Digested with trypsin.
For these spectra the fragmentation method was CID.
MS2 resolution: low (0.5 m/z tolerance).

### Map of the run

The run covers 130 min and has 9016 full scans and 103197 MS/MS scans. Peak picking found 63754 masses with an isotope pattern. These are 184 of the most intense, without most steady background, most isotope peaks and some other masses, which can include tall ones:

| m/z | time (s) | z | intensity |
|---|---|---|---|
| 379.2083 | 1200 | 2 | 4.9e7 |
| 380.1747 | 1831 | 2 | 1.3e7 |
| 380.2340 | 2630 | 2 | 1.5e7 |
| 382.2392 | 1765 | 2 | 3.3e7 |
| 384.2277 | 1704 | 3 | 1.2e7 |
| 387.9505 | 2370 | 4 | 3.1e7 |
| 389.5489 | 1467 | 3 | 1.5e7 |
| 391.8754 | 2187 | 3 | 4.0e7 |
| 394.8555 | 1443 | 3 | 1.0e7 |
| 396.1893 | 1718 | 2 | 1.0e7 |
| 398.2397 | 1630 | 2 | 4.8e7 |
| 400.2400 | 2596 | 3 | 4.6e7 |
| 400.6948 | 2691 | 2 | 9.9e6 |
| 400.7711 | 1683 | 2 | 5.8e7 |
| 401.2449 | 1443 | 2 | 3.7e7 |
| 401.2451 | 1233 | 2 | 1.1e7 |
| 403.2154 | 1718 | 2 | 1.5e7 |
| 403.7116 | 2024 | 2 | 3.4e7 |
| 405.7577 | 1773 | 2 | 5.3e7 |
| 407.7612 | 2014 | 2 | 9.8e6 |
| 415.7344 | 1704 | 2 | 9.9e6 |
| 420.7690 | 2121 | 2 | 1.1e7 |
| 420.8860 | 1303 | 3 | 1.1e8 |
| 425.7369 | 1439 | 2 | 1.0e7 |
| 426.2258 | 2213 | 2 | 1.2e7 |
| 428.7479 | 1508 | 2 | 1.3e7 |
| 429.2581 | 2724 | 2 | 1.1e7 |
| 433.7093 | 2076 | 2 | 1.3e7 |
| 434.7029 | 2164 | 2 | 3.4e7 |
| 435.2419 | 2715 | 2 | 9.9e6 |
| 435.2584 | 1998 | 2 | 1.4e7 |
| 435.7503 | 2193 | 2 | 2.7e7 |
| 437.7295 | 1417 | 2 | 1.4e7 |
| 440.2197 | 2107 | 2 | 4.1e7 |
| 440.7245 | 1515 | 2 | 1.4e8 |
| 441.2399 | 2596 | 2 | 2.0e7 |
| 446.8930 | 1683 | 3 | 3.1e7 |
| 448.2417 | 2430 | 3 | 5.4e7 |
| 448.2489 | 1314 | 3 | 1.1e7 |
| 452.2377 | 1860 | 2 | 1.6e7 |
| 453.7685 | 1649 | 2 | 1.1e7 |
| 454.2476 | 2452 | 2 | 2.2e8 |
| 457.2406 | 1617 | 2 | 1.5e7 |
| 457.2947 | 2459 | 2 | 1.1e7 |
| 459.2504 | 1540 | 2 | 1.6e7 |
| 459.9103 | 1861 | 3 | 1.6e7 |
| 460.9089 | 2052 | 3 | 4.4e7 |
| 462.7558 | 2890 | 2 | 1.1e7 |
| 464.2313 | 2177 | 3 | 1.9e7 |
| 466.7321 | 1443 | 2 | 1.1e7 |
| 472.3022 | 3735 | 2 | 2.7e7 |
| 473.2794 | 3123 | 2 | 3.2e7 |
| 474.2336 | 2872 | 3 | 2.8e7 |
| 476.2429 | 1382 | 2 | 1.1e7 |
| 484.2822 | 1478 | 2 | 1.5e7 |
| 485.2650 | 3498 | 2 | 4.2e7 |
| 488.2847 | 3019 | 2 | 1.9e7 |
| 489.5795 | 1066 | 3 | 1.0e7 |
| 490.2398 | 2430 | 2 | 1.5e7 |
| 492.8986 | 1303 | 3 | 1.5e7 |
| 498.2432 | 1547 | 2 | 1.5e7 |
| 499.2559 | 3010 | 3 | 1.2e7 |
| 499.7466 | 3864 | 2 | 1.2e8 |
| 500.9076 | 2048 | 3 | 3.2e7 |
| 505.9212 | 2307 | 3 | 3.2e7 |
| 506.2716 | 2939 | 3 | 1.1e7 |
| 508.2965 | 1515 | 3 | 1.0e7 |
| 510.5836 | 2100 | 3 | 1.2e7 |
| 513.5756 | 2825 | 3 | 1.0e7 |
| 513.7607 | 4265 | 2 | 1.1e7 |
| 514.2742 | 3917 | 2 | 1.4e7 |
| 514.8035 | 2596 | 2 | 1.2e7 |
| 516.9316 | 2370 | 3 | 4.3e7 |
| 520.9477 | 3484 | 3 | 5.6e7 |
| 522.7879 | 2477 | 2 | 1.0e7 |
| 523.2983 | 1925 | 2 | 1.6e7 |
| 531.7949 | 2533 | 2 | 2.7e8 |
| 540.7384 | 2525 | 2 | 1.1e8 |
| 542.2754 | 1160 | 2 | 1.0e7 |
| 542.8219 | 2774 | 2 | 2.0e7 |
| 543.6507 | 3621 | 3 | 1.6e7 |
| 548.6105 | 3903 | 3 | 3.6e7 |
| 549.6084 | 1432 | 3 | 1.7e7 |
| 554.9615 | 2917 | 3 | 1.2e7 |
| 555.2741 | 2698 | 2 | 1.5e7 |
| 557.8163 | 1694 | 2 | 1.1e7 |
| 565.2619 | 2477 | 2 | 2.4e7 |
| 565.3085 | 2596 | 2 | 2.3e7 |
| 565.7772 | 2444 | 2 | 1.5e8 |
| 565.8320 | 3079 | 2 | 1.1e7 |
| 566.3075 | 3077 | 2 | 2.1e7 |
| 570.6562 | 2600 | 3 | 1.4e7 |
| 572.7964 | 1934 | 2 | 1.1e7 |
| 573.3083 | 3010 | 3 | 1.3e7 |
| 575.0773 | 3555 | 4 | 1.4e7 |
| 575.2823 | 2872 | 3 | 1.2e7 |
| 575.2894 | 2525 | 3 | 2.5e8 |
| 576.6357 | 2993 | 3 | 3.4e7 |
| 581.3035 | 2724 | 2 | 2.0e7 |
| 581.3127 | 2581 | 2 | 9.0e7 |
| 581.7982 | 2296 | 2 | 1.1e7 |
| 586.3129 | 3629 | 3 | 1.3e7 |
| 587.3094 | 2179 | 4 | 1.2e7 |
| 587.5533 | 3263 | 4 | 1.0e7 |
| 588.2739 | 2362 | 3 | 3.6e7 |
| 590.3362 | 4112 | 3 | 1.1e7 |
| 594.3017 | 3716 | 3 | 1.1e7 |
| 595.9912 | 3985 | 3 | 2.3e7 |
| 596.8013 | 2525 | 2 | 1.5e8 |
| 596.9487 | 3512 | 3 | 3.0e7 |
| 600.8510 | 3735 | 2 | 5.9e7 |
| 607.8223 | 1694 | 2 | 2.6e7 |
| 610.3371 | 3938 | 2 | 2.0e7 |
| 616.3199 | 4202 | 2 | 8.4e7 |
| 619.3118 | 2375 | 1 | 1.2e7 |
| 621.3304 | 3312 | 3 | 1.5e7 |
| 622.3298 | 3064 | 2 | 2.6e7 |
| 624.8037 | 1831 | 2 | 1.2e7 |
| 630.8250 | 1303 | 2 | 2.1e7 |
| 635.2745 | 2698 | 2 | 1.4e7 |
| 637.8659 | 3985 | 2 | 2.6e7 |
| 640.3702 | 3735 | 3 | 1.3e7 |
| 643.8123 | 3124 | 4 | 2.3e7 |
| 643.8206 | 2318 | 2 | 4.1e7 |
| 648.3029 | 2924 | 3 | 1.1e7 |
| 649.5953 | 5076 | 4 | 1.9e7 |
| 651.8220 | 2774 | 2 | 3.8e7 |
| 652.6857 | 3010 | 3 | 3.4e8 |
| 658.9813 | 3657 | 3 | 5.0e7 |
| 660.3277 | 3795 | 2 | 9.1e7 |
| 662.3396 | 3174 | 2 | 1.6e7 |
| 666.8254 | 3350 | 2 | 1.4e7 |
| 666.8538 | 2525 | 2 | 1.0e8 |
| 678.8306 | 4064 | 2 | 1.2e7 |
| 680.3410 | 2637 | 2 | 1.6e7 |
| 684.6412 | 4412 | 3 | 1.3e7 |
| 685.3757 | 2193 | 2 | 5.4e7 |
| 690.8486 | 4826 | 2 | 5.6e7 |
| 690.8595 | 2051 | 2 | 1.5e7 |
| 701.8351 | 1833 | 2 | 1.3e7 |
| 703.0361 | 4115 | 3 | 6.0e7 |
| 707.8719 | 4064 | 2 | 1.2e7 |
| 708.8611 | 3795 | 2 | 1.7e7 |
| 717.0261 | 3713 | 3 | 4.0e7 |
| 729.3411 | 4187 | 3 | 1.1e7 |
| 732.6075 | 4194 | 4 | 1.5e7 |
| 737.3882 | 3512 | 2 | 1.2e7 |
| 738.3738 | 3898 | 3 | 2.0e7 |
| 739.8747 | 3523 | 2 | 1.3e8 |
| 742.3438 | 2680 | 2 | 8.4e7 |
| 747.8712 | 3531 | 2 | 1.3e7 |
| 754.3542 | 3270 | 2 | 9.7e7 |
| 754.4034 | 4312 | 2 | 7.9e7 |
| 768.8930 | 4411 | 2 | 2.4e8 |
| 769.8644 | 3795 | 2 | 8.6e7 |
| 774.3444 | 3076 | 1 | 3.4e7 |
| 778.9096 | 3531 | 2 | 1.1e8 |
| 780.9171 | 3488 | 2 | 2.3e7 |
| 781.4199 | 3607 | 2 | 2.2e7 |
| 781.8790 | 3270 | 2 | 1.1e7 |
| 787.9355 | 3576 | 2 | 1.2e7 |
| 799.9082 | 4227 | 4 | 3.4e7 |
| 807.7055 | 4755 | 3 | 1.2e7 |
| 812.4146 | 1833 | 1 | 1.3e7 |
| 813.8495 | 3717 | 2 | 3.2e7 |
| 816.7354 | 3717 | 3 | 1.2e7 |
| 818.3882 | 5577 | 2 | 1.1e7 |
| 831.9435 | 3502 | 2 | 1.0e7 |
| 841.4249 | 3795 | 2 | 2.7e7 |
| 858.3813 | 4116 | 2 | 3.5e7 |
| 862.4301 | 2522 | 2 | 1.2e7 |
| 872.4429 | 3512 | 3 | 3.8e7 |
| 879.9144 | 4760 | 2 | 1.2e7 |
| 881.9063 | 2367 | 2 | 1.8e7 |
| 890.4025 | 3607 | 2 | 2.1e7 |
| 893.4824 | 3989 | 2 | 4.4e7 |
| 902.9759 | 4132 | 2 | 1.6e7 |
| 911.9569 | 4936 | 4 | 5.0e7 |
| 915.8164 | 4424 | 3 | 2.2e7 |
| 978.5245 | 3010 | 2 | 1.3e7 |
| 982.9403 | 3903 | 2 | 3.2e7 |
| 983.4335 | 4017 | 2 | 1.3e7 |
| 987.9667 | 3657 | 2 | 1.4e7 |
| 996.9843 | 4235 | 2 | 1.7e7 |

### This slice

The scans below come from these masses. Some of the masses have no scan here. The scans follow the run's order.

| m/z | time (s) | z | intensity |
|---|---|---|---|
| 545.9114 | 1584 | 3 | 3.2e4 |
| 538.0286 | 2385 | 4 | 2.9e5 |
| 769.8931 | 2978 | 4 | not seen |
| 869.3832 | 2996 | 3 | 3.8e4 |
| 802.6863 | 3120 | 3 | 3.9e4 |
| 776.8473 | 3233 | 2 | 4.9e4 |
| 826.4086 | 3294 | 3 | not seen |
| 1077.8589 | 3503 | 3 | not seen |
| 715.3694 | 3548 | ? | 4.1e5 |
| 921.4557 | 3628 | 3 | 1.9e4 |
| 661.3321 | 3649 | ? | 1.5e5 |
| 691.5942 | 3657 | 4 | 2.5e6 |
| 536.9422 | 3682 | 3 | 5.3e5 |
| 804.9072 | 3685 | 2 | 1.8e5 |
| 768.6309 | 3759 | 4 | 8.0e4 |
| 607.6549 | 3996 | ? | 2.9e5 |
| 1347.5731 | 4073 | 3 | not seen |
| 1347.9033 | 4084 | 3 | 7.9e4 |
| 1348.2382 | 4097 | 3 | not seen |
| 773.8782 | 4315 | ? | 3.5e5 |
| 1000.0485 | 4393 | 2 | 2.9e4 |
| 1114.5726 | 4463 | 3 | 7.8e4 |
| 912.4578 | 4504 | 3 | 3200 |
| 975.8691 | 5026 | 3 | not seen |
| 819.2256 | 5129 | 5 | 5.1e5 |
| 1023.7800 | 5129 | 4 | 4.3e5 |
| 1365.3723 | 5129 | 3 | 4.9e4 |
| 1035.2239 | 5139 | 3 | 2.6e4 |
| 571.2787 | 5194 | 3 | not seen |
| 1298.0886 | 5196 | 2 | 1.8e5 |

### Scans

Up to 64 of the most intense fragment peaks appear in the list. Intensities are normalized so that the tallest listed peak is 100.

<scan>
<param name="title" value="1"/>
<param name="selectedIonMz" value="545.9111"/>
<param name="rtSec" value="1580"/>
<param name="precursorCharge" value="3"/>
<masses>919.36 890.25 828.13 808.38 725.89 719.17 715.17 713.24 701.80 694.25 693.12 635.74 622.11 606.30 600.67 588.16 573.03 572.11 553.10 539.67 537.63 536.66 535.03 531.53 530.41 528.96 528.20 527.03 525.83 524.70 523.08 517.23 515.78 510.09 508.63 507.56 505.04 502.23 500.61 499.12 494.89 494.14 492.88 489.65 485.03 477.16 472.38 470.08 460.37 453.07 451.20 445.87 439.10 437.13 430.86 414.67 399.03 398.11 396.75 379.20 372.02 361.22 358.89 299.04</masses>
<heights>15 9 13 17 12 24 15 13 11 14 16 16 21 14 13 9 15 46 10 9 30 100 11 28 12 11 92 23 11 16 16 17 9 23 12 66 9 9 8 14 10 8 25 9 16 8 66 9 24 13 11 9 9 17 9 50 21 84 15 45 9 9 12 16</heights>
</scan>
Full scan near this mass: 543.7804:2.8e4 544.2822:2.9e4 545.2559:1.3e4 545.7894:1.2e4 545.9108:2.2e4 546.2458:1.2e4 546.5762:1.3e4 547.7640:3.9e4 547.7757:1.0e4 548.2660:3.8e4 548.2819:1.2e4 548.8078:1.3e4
Top hit: RHSGDFGADAQ[Deamidated]GAMSK, 60%
Peaks accounted for: 622.11 -> y6, 693.12 -> y7, 553.10 -> b5, 379.20 -> b7^2+, 828.13 -> b8, 414.67 -> b8^2+, 472.38 -> b9^2+, 507.56 -> b10^2+, 572.11 -> b11^2+, 600.67 -> b12^2+, 701.80 -> b14^2+

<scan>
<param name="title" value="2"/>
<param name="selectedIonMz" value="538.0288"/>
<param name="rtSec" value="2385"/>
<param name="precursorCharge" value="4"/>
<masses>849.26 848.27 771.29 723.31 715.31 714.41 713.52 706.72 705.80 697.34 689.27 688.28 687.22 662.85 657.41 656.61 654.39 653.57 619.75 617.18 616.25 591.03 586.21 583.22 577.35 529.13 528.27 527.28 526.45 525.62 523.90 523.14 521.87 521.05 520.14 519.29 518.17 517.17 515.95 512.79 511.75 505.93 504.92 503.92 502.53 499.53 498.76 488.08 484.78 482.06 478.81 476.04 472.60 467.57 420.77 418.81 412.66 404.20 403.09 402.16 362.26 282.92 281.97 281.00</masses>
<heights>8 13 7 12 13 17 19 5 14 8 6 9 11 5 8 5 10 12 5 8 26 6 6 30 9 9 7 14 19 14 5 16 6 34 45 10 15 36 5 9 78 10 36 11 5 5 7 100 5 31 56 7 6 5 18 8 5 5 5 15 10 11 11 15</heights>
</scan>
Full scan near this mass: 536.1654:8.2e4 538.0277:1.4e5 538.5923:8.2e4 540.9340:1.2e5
Top hit: RINMAHLC[Carbamidomethyl]IAGSHAVN[Deamidated]GVAR selected as M+1, 90%
Peaks accounted for: 402.16 -> y4, 517.17 -> y5, 616.25 -> y6, 687.22 -> y7, 412.66 -> y8^2+, 484.78 -> y10^2+, 520.14 -> y11^2+, 713.52 -> y14^2+, 586.21 -> b5, 723.31 -> b6, 362.26 -> b6^2+, 418.81 -> b7^2+, 498.76 -> b8^2+, 591.03 -> b10^2+, 662.85 -> b12^2+, 488.08 -> b13^3+, 511.75 -> b14^3+, 403.09 -> y4 iso1, 518.17 -> y5 iso1, 617.18 -> y6 iso1

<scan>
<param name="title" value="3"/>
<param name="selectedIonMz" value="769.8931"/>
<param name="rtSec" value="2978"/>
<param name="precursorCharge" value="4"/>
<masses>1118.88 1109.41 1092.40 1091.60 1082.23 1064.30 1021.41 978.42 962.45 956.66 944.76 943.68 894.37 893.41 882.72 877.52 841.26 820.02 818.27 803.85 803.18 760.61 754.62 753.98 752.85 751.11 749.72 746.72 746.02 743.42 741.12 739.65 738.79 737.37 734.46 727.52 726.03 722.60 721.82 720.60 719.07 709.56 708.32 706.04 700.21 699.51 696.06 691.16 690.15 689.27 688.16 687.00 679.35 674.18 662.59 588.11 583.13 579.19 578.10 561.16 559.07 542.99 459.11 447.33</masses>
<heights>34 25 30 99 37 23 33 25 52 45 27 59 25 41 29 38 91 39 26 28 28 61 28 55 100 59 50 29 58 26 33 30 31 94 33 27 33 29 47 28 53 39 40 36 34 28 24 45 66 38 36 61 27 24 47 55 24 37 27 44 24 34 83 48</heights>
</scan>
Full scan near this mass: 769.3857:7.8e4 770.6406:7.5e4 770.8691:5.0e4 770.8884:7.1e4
Top hit: ALSDHHVYLEGTLLKPNM[Oxidation]VTPGHACTQK, 35%; or ALSDHHVYLEGTLLKPNMVTP[Oxidation]GHACTQK, 20%
The fragments leave the site open.
Peaks accounted for (top candidate): 687.00 -> y6, 841.26 -> y8, 877.52 -> y16^2+, 956.66 -> y18^2+, 1021.41 -> y19^2+, 583.13 -> b10^2+, 679.35 -> b18^3+, 1118.88 -> b20^2+, 688.16 -> y6 iso1

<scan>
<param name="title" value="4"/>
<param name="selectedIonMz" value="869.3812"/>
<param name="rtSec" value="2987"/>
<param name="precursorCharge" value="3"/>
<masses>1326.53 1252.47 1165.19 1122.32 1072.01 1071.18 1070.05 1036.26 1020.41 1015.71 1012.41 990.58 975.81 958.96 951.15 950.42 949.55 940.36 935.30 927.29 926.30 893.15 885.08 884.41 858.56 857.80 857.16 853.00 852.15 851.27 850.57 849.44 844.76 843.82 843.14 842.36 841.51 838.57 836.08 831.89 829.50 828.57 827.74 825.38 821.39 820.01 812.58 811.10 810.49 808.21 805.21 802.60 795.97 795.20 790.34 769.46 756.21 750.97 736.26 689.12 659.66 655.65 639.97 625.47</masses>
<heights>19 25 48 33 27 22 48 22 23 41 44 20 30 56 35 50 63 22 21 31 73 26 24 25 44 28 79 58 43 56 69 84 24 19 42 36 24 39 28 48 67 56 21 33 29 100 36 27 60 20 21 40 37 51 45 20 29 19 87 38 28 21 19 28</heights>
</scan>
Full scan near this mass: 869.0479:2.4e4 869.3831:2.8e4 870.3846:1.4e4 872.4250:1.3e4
Top hit: SSSSVQLMESSESTNTTIEDEDTK selected as M+1, 80%
Peaks accounted for: 736.26 -> y6, 849.44 -> y7, 958.96 -> y17^2+, 1015.71 -> y18^2+, 949.55 -> b9, 1036.26 -> b10, 1252.47 -> b12, 828.57 -> b16^2+, 935.30 -> b18^2+, 1122.32 -> b21^2+

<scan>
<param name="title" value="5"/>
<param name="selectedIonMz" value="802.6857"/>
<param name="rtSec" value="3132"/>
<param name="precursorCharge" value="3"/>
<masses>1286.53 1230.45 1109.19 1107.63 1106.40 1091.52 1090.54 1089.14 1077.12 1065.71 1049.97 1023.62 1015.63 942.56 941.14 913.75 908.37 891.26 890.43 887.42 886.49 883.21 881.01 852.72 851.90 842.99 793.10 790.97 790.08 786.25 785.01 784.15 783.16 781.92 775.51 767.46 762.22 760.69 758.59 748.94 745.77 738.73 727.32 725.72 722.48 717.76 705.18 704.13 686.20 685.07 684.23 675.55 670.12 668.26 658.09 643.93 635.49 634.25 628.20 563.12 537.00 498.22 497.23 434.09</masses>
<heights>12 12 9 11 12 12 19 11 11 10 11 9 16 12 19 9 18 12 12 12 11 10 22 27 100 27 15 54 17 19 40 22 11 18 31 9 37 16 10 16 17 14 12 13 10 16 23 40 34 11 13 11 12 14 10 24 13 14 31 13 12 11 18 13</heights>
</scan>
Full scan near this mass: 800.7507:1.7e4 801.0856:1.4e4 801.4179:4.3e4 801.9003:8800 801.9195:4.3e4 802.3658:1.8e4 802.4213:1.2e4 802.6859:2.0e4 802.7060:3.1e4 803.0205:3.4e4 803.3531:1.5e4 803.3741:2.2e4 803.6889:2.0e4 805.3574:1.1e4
Top hit: SEEASSLPN[Deamidated]GDVAGEAEGAAEGTEK, 85%
Peaks accounted for: 434.09 -> y4, 563.12 -> y5, 634.25 -> y6, 762.22 -> y8, 745.77 -> y16^2+, 851.90 -> y18^2+, 908.37 -> y19^2+, 704.13 -> b7, 658.09 -> b14^2+, 1015.63 -> b22^2+, 686.20 -> b7-H2O

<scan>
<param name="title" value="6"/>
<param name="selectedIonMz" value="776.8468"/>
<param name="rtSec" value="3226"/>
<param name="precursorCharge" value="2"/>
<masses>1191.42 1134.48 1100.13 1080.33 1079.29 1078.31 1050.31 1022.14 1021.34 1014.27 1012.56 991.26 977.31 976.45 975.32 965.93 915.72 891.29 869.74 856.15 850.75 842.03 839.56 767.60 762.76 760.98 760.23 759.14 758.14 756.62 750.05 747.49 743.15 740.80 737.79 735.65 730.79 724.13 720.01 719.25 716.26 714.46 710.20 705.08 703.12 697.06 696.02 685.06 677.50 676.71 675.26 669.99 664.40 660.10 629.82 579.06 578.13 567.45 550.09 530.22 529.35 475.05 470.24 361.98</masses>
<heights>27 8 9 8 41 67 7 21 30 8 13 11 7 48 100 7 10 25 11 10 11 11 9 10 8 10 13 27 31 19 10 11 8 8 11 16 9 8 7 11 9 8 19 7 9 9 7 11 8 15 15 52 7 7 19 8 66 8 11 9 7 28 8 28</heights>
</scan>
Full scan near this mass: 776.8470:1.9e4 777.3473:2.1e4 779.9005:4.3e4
Top hit: DVM[Oxidation]ICPDTSLEDAK, 99%
Peaks accounted for: 975.32 -> y9, 1078.31 -> y10, 1191.42 -> y11, 669.99 -> y12^2+, 719.25 -> y13^2+, 361.98 -> b3, 475.05 -> b4, 578.13 -> b5, 675.26 -> b6, 891.29 -> b8, 550.09 -> a5, 767.60 -> precursor-H2O^2+, 579.06 -> b5 iso1, 976.45 -> y9 iso1, 1079.29 -> y10 iso1

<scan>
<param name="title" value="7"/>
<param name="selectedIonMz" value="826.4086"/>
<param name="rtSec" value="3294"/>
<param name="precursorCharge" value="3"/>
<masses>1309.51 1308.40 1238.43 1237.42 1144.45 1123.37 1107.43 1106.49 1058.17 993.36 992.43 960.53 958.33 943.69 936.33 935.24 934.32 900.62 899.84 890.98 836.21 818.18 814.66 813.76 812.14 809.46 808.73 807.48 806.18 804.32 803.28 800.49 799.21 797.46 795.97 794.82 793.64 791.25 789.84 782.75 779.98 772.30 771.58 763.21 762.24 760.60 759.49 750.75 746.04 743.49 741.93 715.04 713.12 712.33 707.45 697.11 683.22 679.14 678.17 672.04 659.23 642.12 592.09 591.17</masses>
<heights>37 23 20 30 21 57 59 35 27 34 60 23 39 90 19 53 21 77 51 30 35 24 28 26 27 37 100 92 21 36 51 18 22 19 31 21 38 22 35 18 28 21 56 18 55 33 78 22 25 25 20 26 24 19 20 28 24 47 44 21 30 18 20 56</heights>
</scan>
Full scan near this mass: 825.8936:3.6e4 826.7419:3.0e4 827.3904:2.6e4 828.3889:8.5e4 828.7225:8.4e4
Top hit: TARPFGIQSPGTSQIEQSPMMGR selected as M+1, 90%
Peaks accounted for: 591.17 -> y5, 678.17 -> y6, 806.18 -> y7, 935.24 -> y8, 683.22 -> y12^2+, 803.28 -> y15^2+, 743.49 -> b7, 958.33 -> b9, 715.04 -> b14^2+, 771.58 -> b15^2+, 836.21 -> b16^2+, 899.84 -> b17^2+, 943.69 -> b18^2+, 992.43 -> b19^2+, 1123.37 -> b21^2+, 890.98 -> b17-H2O^2+, 592.09 -> y5 iso1, 936.33 -> y8 iso1

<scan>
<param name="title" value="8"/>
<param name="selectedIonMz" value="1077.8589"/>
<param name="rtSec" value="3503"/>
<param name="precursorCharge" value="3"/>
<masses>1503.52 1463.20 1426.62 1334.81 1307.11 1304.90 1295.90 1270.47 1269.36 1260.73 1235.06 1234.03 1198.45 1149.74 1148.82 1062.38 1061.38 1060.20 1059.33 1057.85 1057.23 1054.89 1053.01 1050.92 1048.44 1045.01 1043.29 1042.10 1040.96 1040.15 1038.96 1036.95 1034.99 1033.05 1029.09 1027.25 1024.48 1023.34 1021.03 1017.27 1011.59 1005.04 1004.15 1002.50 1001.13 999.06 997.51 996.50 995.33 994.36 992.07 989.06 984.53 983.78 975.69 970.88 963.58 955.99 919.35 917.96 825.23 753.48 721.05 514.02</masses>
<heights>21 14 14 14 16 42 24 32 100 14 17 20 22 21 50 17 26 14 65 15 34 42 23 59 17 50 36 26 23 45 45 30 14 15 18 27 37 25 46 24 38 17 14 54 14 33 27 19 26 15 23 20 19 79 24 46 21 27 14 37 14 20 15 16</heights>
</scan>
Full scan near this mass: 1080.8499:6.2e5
Top hit: LLGPQNAAAVFQAQNSDVQDSPQHNPEQAR selected as M+1, 15%; or LLGPQNAAAVFQAQ[Deamidated]NSDVQDSPQHNPEQAR, 15%; or LLGPQNAAAVFQAQN[Deamidated]SDVQDSPQHNPEQAR, 15%; or LLGPQNAAAVFQAQNSDVQ[Deamidated]DSPQHNPEQAR, 5%
Peaks accounted for (top candidate): 975.69 -> y17^2+, 1148.82 -> y20^2+, 1198.45 -> y21^2+, 1234.03 -> y22^2+, 1269.36 -> y23^2+, 1304.90 -> y24^2+, 1040.15 -> y29^3+, 1034.99 -> b20^2+, 1307.11 -> b25-H2O^2+, 753.48 -> y13^2+ or b15-H2O^2+

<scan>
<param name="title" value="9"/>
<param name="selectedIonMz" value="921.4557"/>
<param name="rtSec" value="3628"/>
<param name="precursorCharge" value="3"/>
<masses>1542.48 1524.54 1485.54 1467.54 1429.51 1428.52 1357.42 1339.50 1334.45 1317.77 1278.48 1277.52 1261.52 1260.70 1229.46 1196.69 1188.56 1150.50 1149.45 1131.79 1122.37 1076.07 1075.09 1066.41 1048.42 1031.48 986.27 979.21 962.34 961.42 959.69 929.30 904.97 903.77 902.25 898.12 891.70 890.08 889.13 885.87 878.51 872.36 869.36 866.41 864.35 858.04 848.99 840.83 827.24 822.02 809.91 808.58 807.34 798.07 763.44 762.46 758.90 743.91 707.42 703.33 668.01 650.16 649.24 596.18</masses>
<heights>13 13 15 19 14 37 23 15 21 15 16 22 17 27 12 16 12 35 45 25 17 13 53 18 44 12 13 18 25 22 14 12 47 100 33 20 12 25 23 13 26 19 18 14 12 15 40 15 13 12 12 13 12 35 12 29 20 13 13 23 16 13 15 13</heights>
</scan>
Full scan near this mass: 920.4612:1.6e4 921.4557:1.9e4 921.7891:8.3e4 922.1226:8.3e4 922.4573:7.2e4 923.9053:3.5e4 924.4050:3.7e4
Top hit: ELEEISERLEEAGGATSAQIEMNKK, 99%
Peaks accounted for: 649.24 -> y5, 961.42 -> y8, 1048.42 -> y9, 1149.45 -> y10, 1277.52 -> y12, 1334.45 -> y13, 668.01 -> y13^2+, 703.33 -> y14^2+, 889.13 -> y17^2+, 1075.09 -> y20^2+, 1131.79 -> y21^2+, 1260.70 -> y23^2+, 986.27 -> b8, 1357.42 -> b11, 1428.52 -> b12, 1485.54 -> b13, 807.34 -> b15^2+, 858.04 -> b16^2+, 872.36 -> y7-H2O, 596.18 -> b5-H2O, 1339.50 -> b11-H2O, 1467.54 -> b13-H2O, 848.99 -> b16-H2O^2+, 798.07 -> y22^3+ or b15-H2O^2+, 1031.48 -> y19^2+ or y9-NH3, 1122.37 -> b21^2+ or y21-H2O^2+, 1150.50 -> y10 iso1, 1278.48 -> y12 iso1, 1429.51 -> b12 iso1

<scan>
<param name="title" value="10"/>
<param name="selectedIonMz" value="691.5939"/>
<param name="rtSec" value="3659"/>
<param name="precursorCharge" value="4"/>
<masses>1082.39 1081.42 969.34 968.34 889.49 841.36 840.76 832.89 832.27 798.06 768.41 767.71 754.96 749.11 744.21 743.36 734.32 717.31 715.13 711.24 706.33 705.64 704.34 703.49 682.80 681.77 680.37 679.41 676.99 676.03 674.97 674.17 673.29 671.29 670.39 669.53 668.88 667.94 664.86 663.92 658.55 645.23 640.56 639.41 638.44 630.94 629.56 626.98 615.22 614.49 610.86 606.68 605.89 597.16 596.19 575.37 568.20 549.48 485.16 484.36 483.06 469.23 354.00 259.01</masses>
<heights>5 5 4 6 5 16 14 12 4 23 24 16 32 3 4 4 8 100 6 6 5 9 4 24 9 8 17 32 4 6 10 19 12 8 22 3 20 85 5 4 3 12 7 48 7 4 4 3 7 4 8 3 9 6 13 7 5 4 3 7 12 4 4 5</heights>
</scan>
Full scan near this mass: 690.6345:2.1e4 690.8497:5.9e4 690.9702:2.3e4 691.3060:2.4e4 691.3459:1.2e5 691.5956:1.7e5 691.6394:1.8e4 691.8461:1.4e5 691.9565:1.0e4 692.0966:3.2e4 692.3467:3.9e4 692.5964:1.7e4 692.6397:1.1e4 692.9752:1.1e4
Top hit: ELEEISERLEEAGGATSAQIEMNKK selected as M+1, 90%
Peaks accounted for: 639.41 -> y12^2+, 667.94 -> y13^2+, 703.49 -> y14^2+, 767.71 -> y15^2+, 832.89 -> y16^2+, 645.23 -> y18^3+, 717.31 -> y20^3+, 754.96 -> y21^3+, 798.06 -> y22^3+, 840.76 -> y23^3+, 614.49 -> b5, 679.41 -> b11^2+, 743.36 -> b13^2+, 596.19 -> b5-H2O, 734.32 -> b13-H2O^2+, 673.29 -> a6, 597.16 -> b5-H2O iso1

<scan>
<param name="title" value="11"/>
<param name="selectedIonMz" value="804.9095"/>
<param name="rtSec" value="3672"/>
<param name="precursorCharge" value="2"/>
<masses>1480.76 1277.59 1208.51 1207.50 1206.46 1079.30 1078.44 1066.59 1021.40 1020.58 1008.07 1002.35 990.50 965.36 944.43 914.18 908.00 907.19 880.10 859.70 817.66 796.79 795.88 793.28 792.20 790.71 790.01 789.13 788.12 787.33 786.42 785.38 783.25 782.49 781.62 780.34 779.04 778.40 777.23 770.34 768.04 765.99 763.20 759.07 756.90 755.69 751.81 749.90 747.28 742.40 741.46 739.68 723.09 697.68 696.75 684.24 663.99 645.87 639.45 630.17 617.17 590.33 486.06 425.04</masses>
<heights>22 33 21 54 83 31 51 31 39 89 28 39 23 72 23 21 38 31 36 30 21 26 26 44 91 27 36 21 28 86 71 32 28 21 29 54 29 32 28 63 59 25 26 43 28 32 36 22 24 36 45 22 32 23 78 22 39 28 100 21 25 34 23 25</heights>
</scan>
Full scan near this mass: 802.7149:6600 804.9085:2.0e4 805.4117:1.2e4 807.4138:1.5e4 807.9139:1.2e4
Top hit: SEDAGELDFSGLLKK, 99%
Peaks accounted for: 792.20 -> y7, 907.19 -> y8, 1020.58 -> y9, 1206.46 -> y11, 1277.59 -> y12, 639.45 -> y12^2+, 696.75 -> y13^2+, 684.24 -> b7-H2O, 795.88 -> precursor-H2O^2+, 793.28 -> y7 iso1, 1021.40 -> y9 iso1, 1207.50 -> y11 iso1

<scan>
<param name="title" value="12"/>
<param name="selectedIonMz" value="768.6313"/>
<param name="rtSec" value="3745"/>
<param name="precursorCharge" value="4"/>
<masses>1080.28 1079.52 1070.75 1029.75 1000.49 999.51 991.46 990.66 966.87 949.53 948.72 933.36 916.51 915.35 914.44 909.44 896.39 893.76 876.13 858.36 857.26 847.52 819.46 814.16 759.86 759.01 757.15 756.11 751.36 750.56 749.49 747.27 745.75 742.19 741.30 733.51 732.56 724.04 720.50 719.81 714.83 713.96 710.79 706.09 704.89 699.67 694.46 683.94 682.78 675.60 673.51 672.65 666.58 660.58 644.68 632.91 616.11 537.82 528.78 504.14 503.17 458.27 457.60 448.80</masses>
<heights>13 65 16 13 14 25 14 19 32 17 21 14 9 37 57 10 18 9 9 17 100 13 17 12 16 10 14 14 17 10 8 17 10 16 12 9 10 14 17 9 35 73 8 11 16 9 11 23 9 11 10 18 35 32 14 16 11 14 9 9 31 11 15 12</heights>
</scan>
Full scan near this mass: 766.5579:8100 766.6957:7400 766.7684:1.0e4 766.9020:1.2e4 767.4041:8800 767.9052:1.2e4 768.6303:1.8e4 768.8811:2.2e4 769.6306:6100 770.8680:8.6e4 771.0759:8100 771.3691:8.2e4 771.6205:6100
Top hit: KAGHPFM[Oxidation]WN[Deamidated]QHLGYVLTC[Carbamidomethyl]PSNLGTGLR, 35%; or KAGHPFM[Oxidation]WNQ[Deamidated]HLGYVLTC[Carbamidomethyl]PSNLGTGLR, 25%; or KAGHP[Oxidation]FMWN[Deamidated]QHLGYVLTC[Carbamidomethyl]PSNLGTGLR, 5%
The fragments leave the site open.
Peaks accounted for (top candidate): 503.17 -> y5, 914.44 -> y9, 694.46 -> y13^2+, 999.51 -> b17^2+, 1079.52 -> b18^2+, 857.26 -> b22^3+, 966.87 -> b26^3+, 504.14 -> y5 iso1, 915.35 -> y9 iso1

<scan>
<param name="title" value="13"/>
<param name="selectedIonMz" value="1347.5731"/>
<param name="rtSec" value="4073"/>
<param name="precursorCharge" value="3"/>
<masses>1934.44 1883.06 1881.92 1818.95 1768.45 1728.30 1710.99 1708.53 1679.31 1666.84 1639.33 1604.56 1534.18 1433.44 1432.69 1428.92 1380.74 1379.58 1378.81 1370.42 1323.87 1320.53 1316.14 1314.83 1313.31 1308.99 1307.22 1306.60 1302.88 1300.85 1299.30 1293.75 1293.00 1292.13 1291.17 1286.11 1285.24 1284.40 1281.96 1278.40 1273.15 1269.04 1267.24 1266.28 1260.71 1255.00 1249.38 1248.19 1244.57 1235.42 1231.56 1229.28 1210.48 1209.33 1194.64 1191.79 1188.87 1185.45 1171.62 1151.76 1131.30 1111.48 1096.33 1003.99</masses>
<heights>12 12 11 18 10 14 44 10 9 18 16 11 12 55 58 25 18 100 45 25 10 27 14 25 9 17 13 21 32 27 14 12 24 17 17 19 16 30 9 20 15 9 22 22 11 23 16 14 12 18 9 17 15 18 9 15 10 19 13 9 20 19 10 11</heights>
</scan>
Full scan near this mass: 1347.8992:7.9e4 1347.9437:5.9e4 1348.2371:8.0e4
Top hit: YIQTDSGPYC[Carbamidomethyl]VPC[Carbamidomethyl]YDNTFANTC[Carbamidomethyl]AEC[Carbamidomethyl]QQLIGHDSR, 90%
Peaks accounted for: 1003.99 -> y17^2+, 1111.48 -> y19^2+, 1378.81 -> y23^2+, 1428.92 -> y24^2+, 1710.99 -> y29^2+, 1768.45 -> y30^2+, 1818.95 -> y31^2+, 1185.45 -> b10, 1284.40 -> b11, 1314.83 -> b22^2+, 1679.31 -> b28^2+, 1285.24 -> b11 iso1

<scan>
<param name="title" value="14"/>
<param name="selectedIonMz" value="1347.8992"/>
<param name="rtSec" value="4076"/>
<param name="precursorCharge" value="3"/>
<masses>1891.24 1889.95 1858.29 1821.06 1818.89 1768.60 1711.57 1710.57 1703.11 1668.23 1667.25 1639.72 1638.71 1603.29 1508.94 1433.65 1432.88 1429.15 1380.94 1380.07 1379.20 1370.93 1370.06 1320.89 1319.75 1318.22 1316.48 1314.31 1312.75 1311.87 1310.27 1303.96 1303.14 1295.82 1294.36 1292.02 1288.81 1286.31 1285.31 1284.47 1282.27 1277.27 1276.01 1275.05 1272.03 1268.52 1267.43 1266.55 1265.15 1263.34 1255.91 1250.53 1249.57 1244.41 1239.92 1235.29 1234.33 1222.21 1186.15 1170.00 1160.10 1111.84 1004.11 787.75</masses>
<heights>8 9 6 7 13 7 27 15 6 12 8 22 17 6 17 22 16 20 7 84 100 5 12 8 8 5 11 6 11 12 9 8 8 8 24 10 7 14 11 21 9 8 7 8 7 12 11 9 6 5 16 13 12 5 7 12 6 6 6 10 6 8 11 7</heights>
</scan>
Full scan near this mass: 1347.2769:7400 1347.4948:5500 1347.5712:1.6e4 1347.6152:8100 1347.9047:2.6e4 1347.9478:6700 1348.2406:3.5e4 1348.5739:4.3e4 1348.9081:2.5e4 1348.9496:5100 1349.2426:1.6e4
Top hit: YIQTDSGPYC[Carbamidomethyl]VPC[Carbamidomethyl]YDNTFANTC[Carbamidomethyl]AEC[Carbamidomethyl]QQLIGHDSR selected as M+1, 35%; or YIQ[Deamidated]TDSGPYC[Carbamidomethyl]VPC[Carbamidomethyl]YDNTFANTC[Carbamidomethyl]AEC[Carbamidomethyl]QQLIGHDSR, 25%; or YIQTDSGPYC[Carbamidomethyl]VPC[Carbamidomethyl]YDNTFANTC[Carbamidomethyl]AEC[Carbamidomethyl]QQ[Deamidated]LIGHDSR, 10%; or YIQTDSGPYC[Carbamidomethyl]VPC[Carbamidomethyl]YDNTFANTC[Carbamidomethyl]AEC[Carbamidomethyl]Q[Deamidated]QLIGHDSR, 10%
Peaks accounted for (top candidate): 1004.11 -> y17^2+, 1250.53 -> y21^2+, 1379.20 -> y23^2+, 1508.94 -> y25^2+, 1638.71 -> y27^2+, 1667.25 -> y28^2+, 1710.57 -> y29^2+, 1818.89 -> y31^2+, 1255.91 -> y32^3+, 1284.47 -> b11, 1160.10 -> y20-H2O^2+, 1370.06 -> y23-H2O^2+, 1266.55 -> b11-H2O, 1267.43 -> b11-NH3, 1285.31 -> b11 iso1

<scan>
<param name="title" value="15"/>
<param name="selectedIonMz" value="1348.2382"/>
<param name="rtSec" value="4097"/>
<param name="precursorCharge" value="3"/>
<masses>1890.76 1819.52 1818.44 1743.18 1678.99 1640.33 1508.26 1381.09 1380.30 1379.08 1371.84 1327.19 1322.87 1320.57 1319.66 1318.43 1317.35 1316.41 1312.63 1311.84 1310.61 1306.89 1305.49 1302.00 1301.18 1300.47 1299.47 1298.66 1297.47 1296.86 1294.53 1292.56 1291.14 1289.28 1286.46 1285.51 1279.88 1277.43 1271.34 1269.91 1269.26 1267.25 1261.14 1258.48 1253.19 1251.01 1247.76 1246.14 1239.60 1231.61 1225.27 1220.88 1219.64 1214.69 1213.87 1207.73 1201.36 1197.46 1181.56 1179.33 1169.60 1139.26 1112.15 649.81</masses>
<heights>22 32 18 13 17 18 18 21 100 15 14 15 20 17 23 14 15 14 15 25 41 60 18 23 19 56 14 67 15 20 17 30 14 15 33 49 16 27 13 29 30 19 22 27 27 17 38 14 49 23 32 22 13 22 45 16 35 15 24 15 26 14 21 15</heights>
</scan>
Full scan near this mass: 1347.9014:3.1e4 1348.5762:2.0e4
Top hit: YIQ[Deamidated]TDSGPYC[Carbamidomethyl]VPC[Carbamidomethyl]YDNTFANTC[Carbamidomethyl]AEC[Carbamidomethyl]QQLIGHDSR selected as M+1, 20%; or YIQTDSGPYC[Carbamidomethyl]VPC[Carbamidomethyl]YDN[Deamidated]TFANTC[Carbamidomethyl]AEC[Carbamidomethyl]QQLIGHDSR selected as M+1, 15%; or FGRDLNYC[Carbamidomethyl]FSGMSDHRYGDGGSSFQSTTGHC[Carbamidomethyl]VHM[Oxidation]R, 10%
Peaks accounted for (top candidate): 1213.87 -> y10, 1251.01 -> y21^2+, 1379.08 -> y23^2+, 1179.33 -> y30^3+, 1285.51 -> b11, 1890.76 -> b32^2+, 1214.69 -> y10 iso1, 1286.46 -> b11 iso1

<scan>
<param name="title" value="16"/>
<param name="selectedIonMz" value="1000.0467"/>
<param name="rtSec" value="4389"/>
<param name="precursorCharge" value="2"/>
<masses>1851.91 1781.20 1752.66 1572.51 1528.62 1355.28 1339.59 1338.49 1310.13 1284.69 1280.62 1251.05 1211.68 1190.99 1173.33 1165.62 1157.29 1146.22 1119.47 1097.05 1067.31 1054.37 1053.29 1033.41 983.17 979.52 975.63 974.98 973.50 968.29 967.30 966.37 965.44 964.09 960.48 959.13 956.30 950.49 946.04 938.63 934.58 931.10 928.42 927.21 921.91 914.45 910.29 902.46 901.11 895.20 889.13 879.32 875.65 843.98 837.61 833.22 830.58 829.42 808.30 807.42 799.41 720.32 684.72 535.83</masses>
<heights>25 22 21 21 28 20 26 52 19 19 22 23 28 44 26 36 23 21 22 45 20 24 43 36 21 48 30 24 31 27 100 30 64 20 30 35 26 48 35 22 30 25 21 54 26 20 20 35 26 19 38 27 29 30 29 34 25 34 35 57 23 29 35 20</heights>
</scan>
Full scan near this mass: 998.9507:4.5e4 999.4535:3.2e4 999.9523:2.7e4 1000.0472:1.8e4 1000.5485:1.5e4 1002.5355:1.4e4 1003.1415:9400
Top hit: not identified

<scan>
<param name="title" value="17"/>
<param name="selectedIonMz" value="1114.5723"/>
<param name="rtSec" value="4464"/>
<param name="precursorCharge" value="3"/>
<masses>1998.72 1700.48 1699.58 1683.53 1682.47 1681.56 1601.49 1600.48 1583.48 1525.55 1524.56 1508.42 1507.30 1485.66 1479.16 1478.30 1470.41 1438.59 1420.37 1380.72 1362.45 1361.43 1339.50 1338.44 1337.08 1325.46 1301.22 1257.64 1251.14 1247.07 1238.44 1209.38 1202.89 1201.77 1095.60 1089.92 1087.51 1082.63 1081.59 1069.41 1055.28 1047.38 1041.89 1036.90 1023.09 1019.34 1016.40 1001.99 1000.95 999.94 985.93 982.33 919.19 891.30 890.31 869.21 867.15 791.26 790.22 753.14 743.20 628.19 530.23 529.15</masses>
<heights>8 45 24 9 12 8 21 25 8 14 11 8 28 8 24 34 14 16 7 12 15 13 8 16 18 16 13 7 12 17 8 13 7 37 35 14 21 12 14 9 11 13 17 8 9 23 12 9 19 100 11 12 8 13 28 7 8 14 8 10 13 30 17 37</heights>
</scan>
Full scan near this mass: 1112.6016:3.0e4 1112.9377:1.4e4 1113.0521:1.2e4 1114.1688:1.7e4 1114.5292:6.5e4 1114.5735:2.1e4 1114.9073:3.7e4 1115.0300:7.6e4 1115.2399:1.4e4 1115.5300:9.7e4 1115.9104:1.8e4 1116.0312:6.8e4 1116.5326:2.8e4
Top hit: VTQGPVSATVEVTSPTGFVQ[Deamidated]SHVLEDVSQSVR, 55%; or VTQGPVSATVEVTSPTGFVQSHVLEDVSQ[Deamidated]SVR, 25%
The fragments leave the site open.
Peaks accounted for (top candidate): 790.22 -> y7, 743.20 -> y13^2+, 1036.90 -> y19^2+, 1087.51 -> y20^2+, 1201.77 -> y22^2+, 1251.14 -> y23^2+, 1337.08 -> y25^2+, 1380.72 -> y26^2+, 1478.30 -> y28^2+, 1507.30 -> y29^2+, 1081.59 -> y31^3+, 1069.41 -> b11

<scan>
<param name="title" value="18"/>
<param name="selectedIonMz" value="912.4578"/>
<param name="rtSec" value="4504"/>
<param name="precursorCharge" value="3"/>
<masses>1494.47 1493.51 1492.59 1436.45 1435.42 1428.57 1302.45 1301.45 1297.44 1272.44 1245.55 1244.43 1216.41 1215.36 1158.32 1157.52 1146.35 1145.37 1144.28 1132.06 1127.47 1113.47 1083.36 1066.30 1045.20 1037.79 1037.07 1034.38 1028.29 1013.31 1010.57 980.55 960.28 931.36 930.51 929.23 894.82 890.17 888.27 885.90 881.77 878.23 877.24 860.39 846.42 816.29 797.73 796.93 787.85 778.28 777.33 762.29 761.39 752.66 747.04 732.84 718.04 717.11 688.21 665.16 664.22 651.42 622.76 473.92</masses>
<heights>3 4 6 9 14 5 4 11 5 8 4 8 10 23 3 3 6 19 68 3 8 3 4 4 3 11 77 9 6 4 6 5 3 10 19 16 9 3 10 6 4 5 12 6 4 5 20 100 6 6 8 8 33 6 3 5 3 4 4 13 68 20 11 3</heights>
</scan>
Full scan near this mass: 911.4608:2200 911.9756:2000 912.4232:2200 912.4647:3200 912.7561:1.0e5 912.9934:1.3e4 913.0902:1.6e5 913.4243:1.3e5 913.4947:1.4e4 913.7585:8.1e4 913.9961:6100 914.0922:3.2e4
Top hit: Q[Deamidated]SASLQ[Deamidated]AQISTDAGAATSAKNEITELK, 20%; or Q[Deamidated]SASLQAQ[Deamidated]ISTDAGAATSAKNEITELK, 20%; or QSASLQ[Deamidated]AQ[Deamidated]ISTDAGAATSAKNEITELK, 15%
The fragments leave the site open.
Peaks accounted for (top candidate): 846.42 -> y7, 717.11 -> y14^2+, 752.66 -> y15^2+, 860.39 -> y17^2+, 816.29 -> b8, 929.23 -> b9

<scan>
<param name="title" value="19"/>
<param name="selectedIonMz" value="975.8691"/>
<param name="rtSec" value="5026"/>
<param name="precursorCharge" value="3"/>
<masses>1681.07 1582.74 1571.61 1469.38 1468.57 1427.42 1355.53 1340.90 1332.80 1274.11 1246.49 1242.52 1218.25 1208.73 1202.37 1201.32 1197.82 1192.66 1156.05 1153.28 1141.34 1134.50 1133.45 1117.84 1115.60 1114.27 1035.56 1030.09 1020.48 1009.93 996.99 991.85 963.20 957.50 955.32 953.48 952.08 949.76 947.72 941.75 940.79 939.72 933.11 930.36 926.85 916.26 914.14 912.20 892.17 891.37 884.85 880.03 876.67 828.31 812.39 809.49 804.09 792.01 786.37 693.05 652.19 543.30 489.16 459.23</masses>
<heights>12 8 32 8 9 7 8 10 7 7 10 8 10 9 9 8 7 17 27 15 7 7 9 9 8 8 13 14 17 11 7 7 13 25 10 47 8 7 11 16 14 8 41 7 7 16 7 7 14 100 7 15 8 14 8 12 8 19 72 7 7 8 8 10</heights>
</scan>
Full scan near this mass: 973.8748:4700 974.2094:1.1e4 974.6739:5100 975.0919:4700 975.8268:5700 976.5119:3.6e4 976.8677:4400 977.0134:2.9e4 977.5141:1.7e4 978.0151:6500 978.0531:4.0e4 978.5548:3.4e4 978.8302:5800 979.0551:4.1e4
Top hit: GLALAVAGGVVNSALYNVDAGHRAVIFDR, 35%
Peaks accounted for: 876.67 -> y7, 1355.53 -> y12, 1009.93 -> y18^2+, 1201.32 -> y23^2+, 809.49 -> b10, 786.37 -> b17^2+

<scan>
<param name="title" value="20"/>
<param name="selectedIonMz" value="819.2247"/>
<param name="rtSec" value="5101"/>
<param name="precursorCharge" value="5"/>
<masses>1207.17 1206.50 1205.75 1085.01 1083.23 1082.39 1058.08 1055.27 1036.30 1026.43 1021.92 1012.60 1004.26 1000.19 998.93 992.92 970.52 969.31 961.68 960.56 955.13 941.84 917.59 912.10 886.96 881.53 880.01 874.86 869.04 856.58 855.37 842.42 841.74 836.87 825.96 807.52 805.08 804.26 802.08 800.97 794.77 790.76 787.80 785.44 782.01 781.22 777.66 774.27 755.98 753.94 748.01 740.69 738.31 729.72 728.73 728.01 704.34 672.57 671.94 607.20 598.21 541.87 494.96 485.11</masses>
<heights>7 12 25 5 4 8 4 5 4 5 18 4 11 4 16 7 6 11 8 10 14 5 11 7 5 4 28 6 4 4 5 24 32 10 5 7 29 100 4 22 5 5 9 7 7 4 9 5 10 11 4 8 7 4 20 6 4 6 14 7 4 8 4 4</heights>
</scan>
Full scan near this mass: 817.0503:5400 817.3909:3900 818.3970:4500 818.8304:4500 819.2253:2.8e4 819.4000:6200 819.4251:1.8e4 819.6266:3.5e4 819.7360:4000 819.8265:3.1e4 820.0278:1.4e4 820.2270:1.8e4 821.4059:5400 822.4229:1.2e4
Top hit: HLEGMSDQAIMELNLPTGIPIVYELDQNLKPTKPMR, 90%
Peaks accounted for: 1205.75 -> y21^2+, 804.26 -> y21^3+, 880.01 -> y23^3+, 917.59 -> y24^3+, 1004.26 -> y26^3+, 1082.39 -> b10, 671.94 -> b12^2+, 728.73 -> b13^2+, 841.74 -> b15^2+ or y22^3+, 960.56 -> b18-H2O^2+ or y25^3+, 969.31 -> b9 or b18^2+, 1083.23 -> b10 iso1

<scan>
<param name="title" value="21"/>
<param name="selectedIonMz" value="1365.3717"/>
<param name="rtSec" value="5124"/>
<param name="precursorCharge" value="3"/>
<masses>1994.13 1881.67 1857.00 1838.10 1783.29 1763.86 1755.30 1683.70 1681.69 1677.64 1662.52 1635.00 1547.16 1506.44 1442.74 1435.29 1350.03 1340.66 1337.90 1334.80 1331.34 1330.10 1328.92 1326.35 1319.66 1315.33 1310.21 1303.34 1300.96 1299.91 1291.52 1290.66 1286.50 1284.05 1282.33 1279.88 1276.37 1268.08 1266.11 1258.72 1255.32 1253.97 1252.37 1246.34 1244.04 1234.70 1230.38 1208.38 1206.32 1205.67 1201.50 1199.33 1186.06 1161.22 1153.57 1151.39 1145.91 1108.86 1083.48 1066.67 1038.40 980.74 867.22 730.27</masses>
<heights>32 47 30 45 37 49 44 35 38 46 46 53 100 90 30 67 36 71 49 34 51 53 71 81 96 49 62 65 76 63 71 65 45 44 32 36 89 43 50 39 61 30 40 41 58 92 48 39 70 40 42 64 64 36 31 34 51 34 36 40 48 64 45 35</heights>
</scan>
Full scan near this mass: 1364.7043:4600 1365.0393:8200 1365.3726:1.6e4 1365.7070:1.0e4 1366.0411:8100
Top hit: HLEGMSDQ[Deamidated]AIMELNLPTGIPIVYELDQNLKPTKPMR selected as M+1, 20%; or HLEGMSDQAIMELNLPTGIPIVYELDQ[Deamidated]NLKPTKPMR selected as M+1, 10%
Peaks accounted for (top candidate): 1205.67 -> y21^2+, 1662.52 -> y29^2+, 1108.86 -> y29^3+, 1083.48 -> b10, 1683.70 -> b15, 1319.66 -> y23^2+ or y35^3+, 1763.86 -> y31^2+ or b16-NH3

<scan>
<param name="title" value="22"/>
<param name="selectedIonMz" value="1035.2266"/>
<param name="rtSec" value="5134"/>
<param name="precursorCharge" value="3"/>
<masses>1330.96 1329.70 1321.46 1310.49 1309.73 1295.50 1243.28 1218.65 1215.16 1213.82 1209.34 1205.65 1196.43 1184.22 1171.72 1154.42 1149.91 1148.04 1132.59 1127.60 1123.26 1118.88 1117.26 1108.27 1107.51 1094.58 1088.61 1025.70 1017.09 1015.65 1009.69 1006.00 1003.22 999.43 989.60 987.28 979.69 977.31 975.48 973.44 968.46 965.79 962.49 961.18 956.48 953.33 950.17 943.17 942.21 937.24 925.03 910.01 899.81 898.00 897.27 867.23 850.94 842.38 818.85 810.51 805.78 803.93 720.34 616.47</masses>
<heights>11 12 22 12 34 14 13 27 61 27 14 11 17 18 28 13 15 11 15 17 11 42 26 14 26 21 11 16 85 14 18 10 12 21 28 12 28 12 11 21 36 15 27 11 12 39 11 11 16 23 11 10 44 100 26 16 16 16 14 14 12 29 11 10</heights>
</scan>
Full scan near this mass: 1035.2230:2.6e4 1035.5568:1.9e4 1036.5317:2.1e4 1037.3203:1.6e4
Top hit: AFLLMVSQYQQPQENEVAVLLKPISEK selected as M+1, 60%; or AFLLMVSQYQQPQ[Deamidated]ENEVAVLLKPISEK, 10%
The 1 Da shift has two readings: isotope or deamidation.
Peaks accounted for (top candidate): 720.34 -> y13^2+, 1025.70 -> y18^2+, 1329.70 -> y23^2+, 1309.73 -> b11, 1088.61 -> b19^2+

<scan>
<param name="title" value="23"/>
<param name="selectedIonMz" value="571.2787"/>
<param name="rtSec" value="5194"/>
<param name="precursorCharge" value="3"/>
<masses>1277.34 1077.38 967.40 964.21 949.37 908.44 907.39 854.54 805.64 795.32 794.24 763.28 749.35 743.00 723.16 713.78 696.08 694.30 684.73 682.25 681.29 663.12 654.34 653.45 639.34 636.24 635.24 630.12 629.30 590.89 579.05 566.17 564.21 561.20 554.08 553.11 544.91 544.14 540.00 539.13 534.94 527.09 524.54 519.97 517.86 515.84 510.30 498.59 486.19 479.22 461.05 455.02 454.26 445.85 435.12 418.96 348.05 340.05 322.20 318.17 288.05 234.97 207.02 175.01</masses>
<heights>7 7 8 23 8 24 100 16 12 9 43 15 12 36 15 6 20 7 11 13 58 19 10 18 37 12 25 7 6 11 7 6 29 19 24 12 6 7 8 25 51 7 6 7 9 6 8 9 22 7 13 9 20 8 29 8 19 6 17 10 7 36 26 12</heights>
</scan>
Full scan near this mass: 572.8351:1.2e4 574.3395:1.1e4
Top hit: ADGYIDAEELAEIFR, 99%
Peaks accounted for: 175.01 -> y1, 322.20 -> y2, 435.12 -> y3, 564.21 -> y4, 653.45 -> y11^2+, 763.28 -> y13^2+, 519.97 -> b5, 964.21 -> b9, 1277.34 -> b12, 639.34 -> b12^2+, 696.08 -> b13^2+, 630.12 -> b12-H2O^2+, 318.17 -> y5^2+ or b6^2+, 539.13 -> b10^2+ or y9^2+, 635.24 -> y5 or b6

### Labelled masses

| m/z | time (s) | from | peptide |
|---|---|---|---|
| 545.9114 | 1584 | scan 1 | RHSGDFGADAQ[Deamidated]GAMSK (uncertain) |
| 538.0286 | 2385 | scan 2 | RINMAHLC[Carbamidomethyl]IAGSHAVN[Deamidated]GVAR selected as M+1 |
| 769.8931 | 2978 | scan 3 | ALSDHHVYLEGTLLKPNM[Oxidation]VTPGHACTQK (only a guess) |
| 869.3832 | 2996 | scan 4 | SSSSVQLMESSESTNTTIEDEDTK selected as M+1 (uncertain) |
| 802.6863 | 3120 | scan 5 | SEEASSLPN[Deamidated]GDVAGEAEGAAEGTEK |
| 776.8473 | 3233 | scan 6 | DVM[Oxidation]ICPDTSLEDAK |
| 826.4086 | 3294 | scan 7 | TARPFGIQSPGTSQIEQSPMMGR selected as M+1 |
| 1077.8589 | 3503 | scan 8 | LLGPQNAAAVFQAQNSDVQDSPQHNPEQAR selected as M+1 (only a guess) |
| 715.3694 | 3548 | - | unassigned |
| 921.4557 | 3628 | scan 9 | ELEEISERLEEAGGATSAQIEMNKK |
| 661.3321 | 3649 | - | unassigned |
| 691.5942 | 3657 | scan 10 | ELEEISERLEEAGGATSAQIEMNKK selected as M+1 |
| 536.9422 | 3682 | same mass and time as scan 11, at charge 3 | SEDAGELDFSGLLKK |
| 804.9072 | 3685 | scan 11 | SEDAGELDFSGLLKK |
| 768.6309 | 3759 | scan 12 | KAGHPFM[Oxidation]WN[Deamidated]QHLGYVLTC[Carbamidomethyl]PSNLGTGLR (only a guess) |
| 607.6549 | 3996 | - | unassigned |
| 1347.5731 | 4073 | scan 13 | YIQTDSGPYC[Carbamidomethyl]VPC[Carbamidomethyl]YDNTFANTC[Carbamidomethyl]AEC[Carbamidomethyl]QQLIGHDSR |
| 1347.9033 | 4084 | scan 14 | YIQTDSGPYC[Carbamidomethyl]VPC[Carbamidomethyl]YDNTFANTC[Carbamidomethyl]AEC[Carbamidomethyl]QQLIGHDSR selected as M+1 (only a guess) |
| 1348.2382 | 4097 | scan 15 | YIQ[Deamidated]TDSGPYC[Carbamidomethyl]VPC[Carbamidomethyl]YDNTFANTC[Carbamidomethyl]AEC[Carbamidomethyl]QQLIGHDSR selected as M+1 (only a guess) |
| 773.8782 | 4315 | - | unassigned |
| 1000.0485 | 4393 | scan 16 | unassigned |
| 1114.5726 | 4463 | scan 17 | VTQGPVSATVEVTSPTGFVQ[Deamidated]SHVLEDVSQSVR (uncertain) |
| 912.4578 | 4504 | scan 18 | Q[Deamidated]SASLQ[Deamidated]AQISTDAGAATSAKNEITELK (only a guess) |
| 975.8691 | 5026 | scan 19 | GLALAVAGGVVNSALYNVDAGHRAVIFDR (only a guess) |
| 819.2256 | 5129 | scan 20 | HLEGMSDQAIMELNLPTGIPIVYELDQNLKPTKPMR |
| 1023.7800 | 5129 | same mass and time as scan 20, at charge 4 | HLEGMSDQAIMELNLPTGIPIVYELDQNLKPTKPMR |
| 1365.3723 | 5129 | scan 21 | HLEGMSDQ[Deamidated]AIMELNLPTGIPIVYELDQNLKPTKPMR selected as M+1 (only a guess) |
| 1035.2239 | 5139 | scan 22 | AFLLMVSQYQQPQENEVAVLLKPISEK selected as M+1 (uncertain) |
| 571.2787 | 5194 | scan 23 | ADGYIDAEELAEIFR |
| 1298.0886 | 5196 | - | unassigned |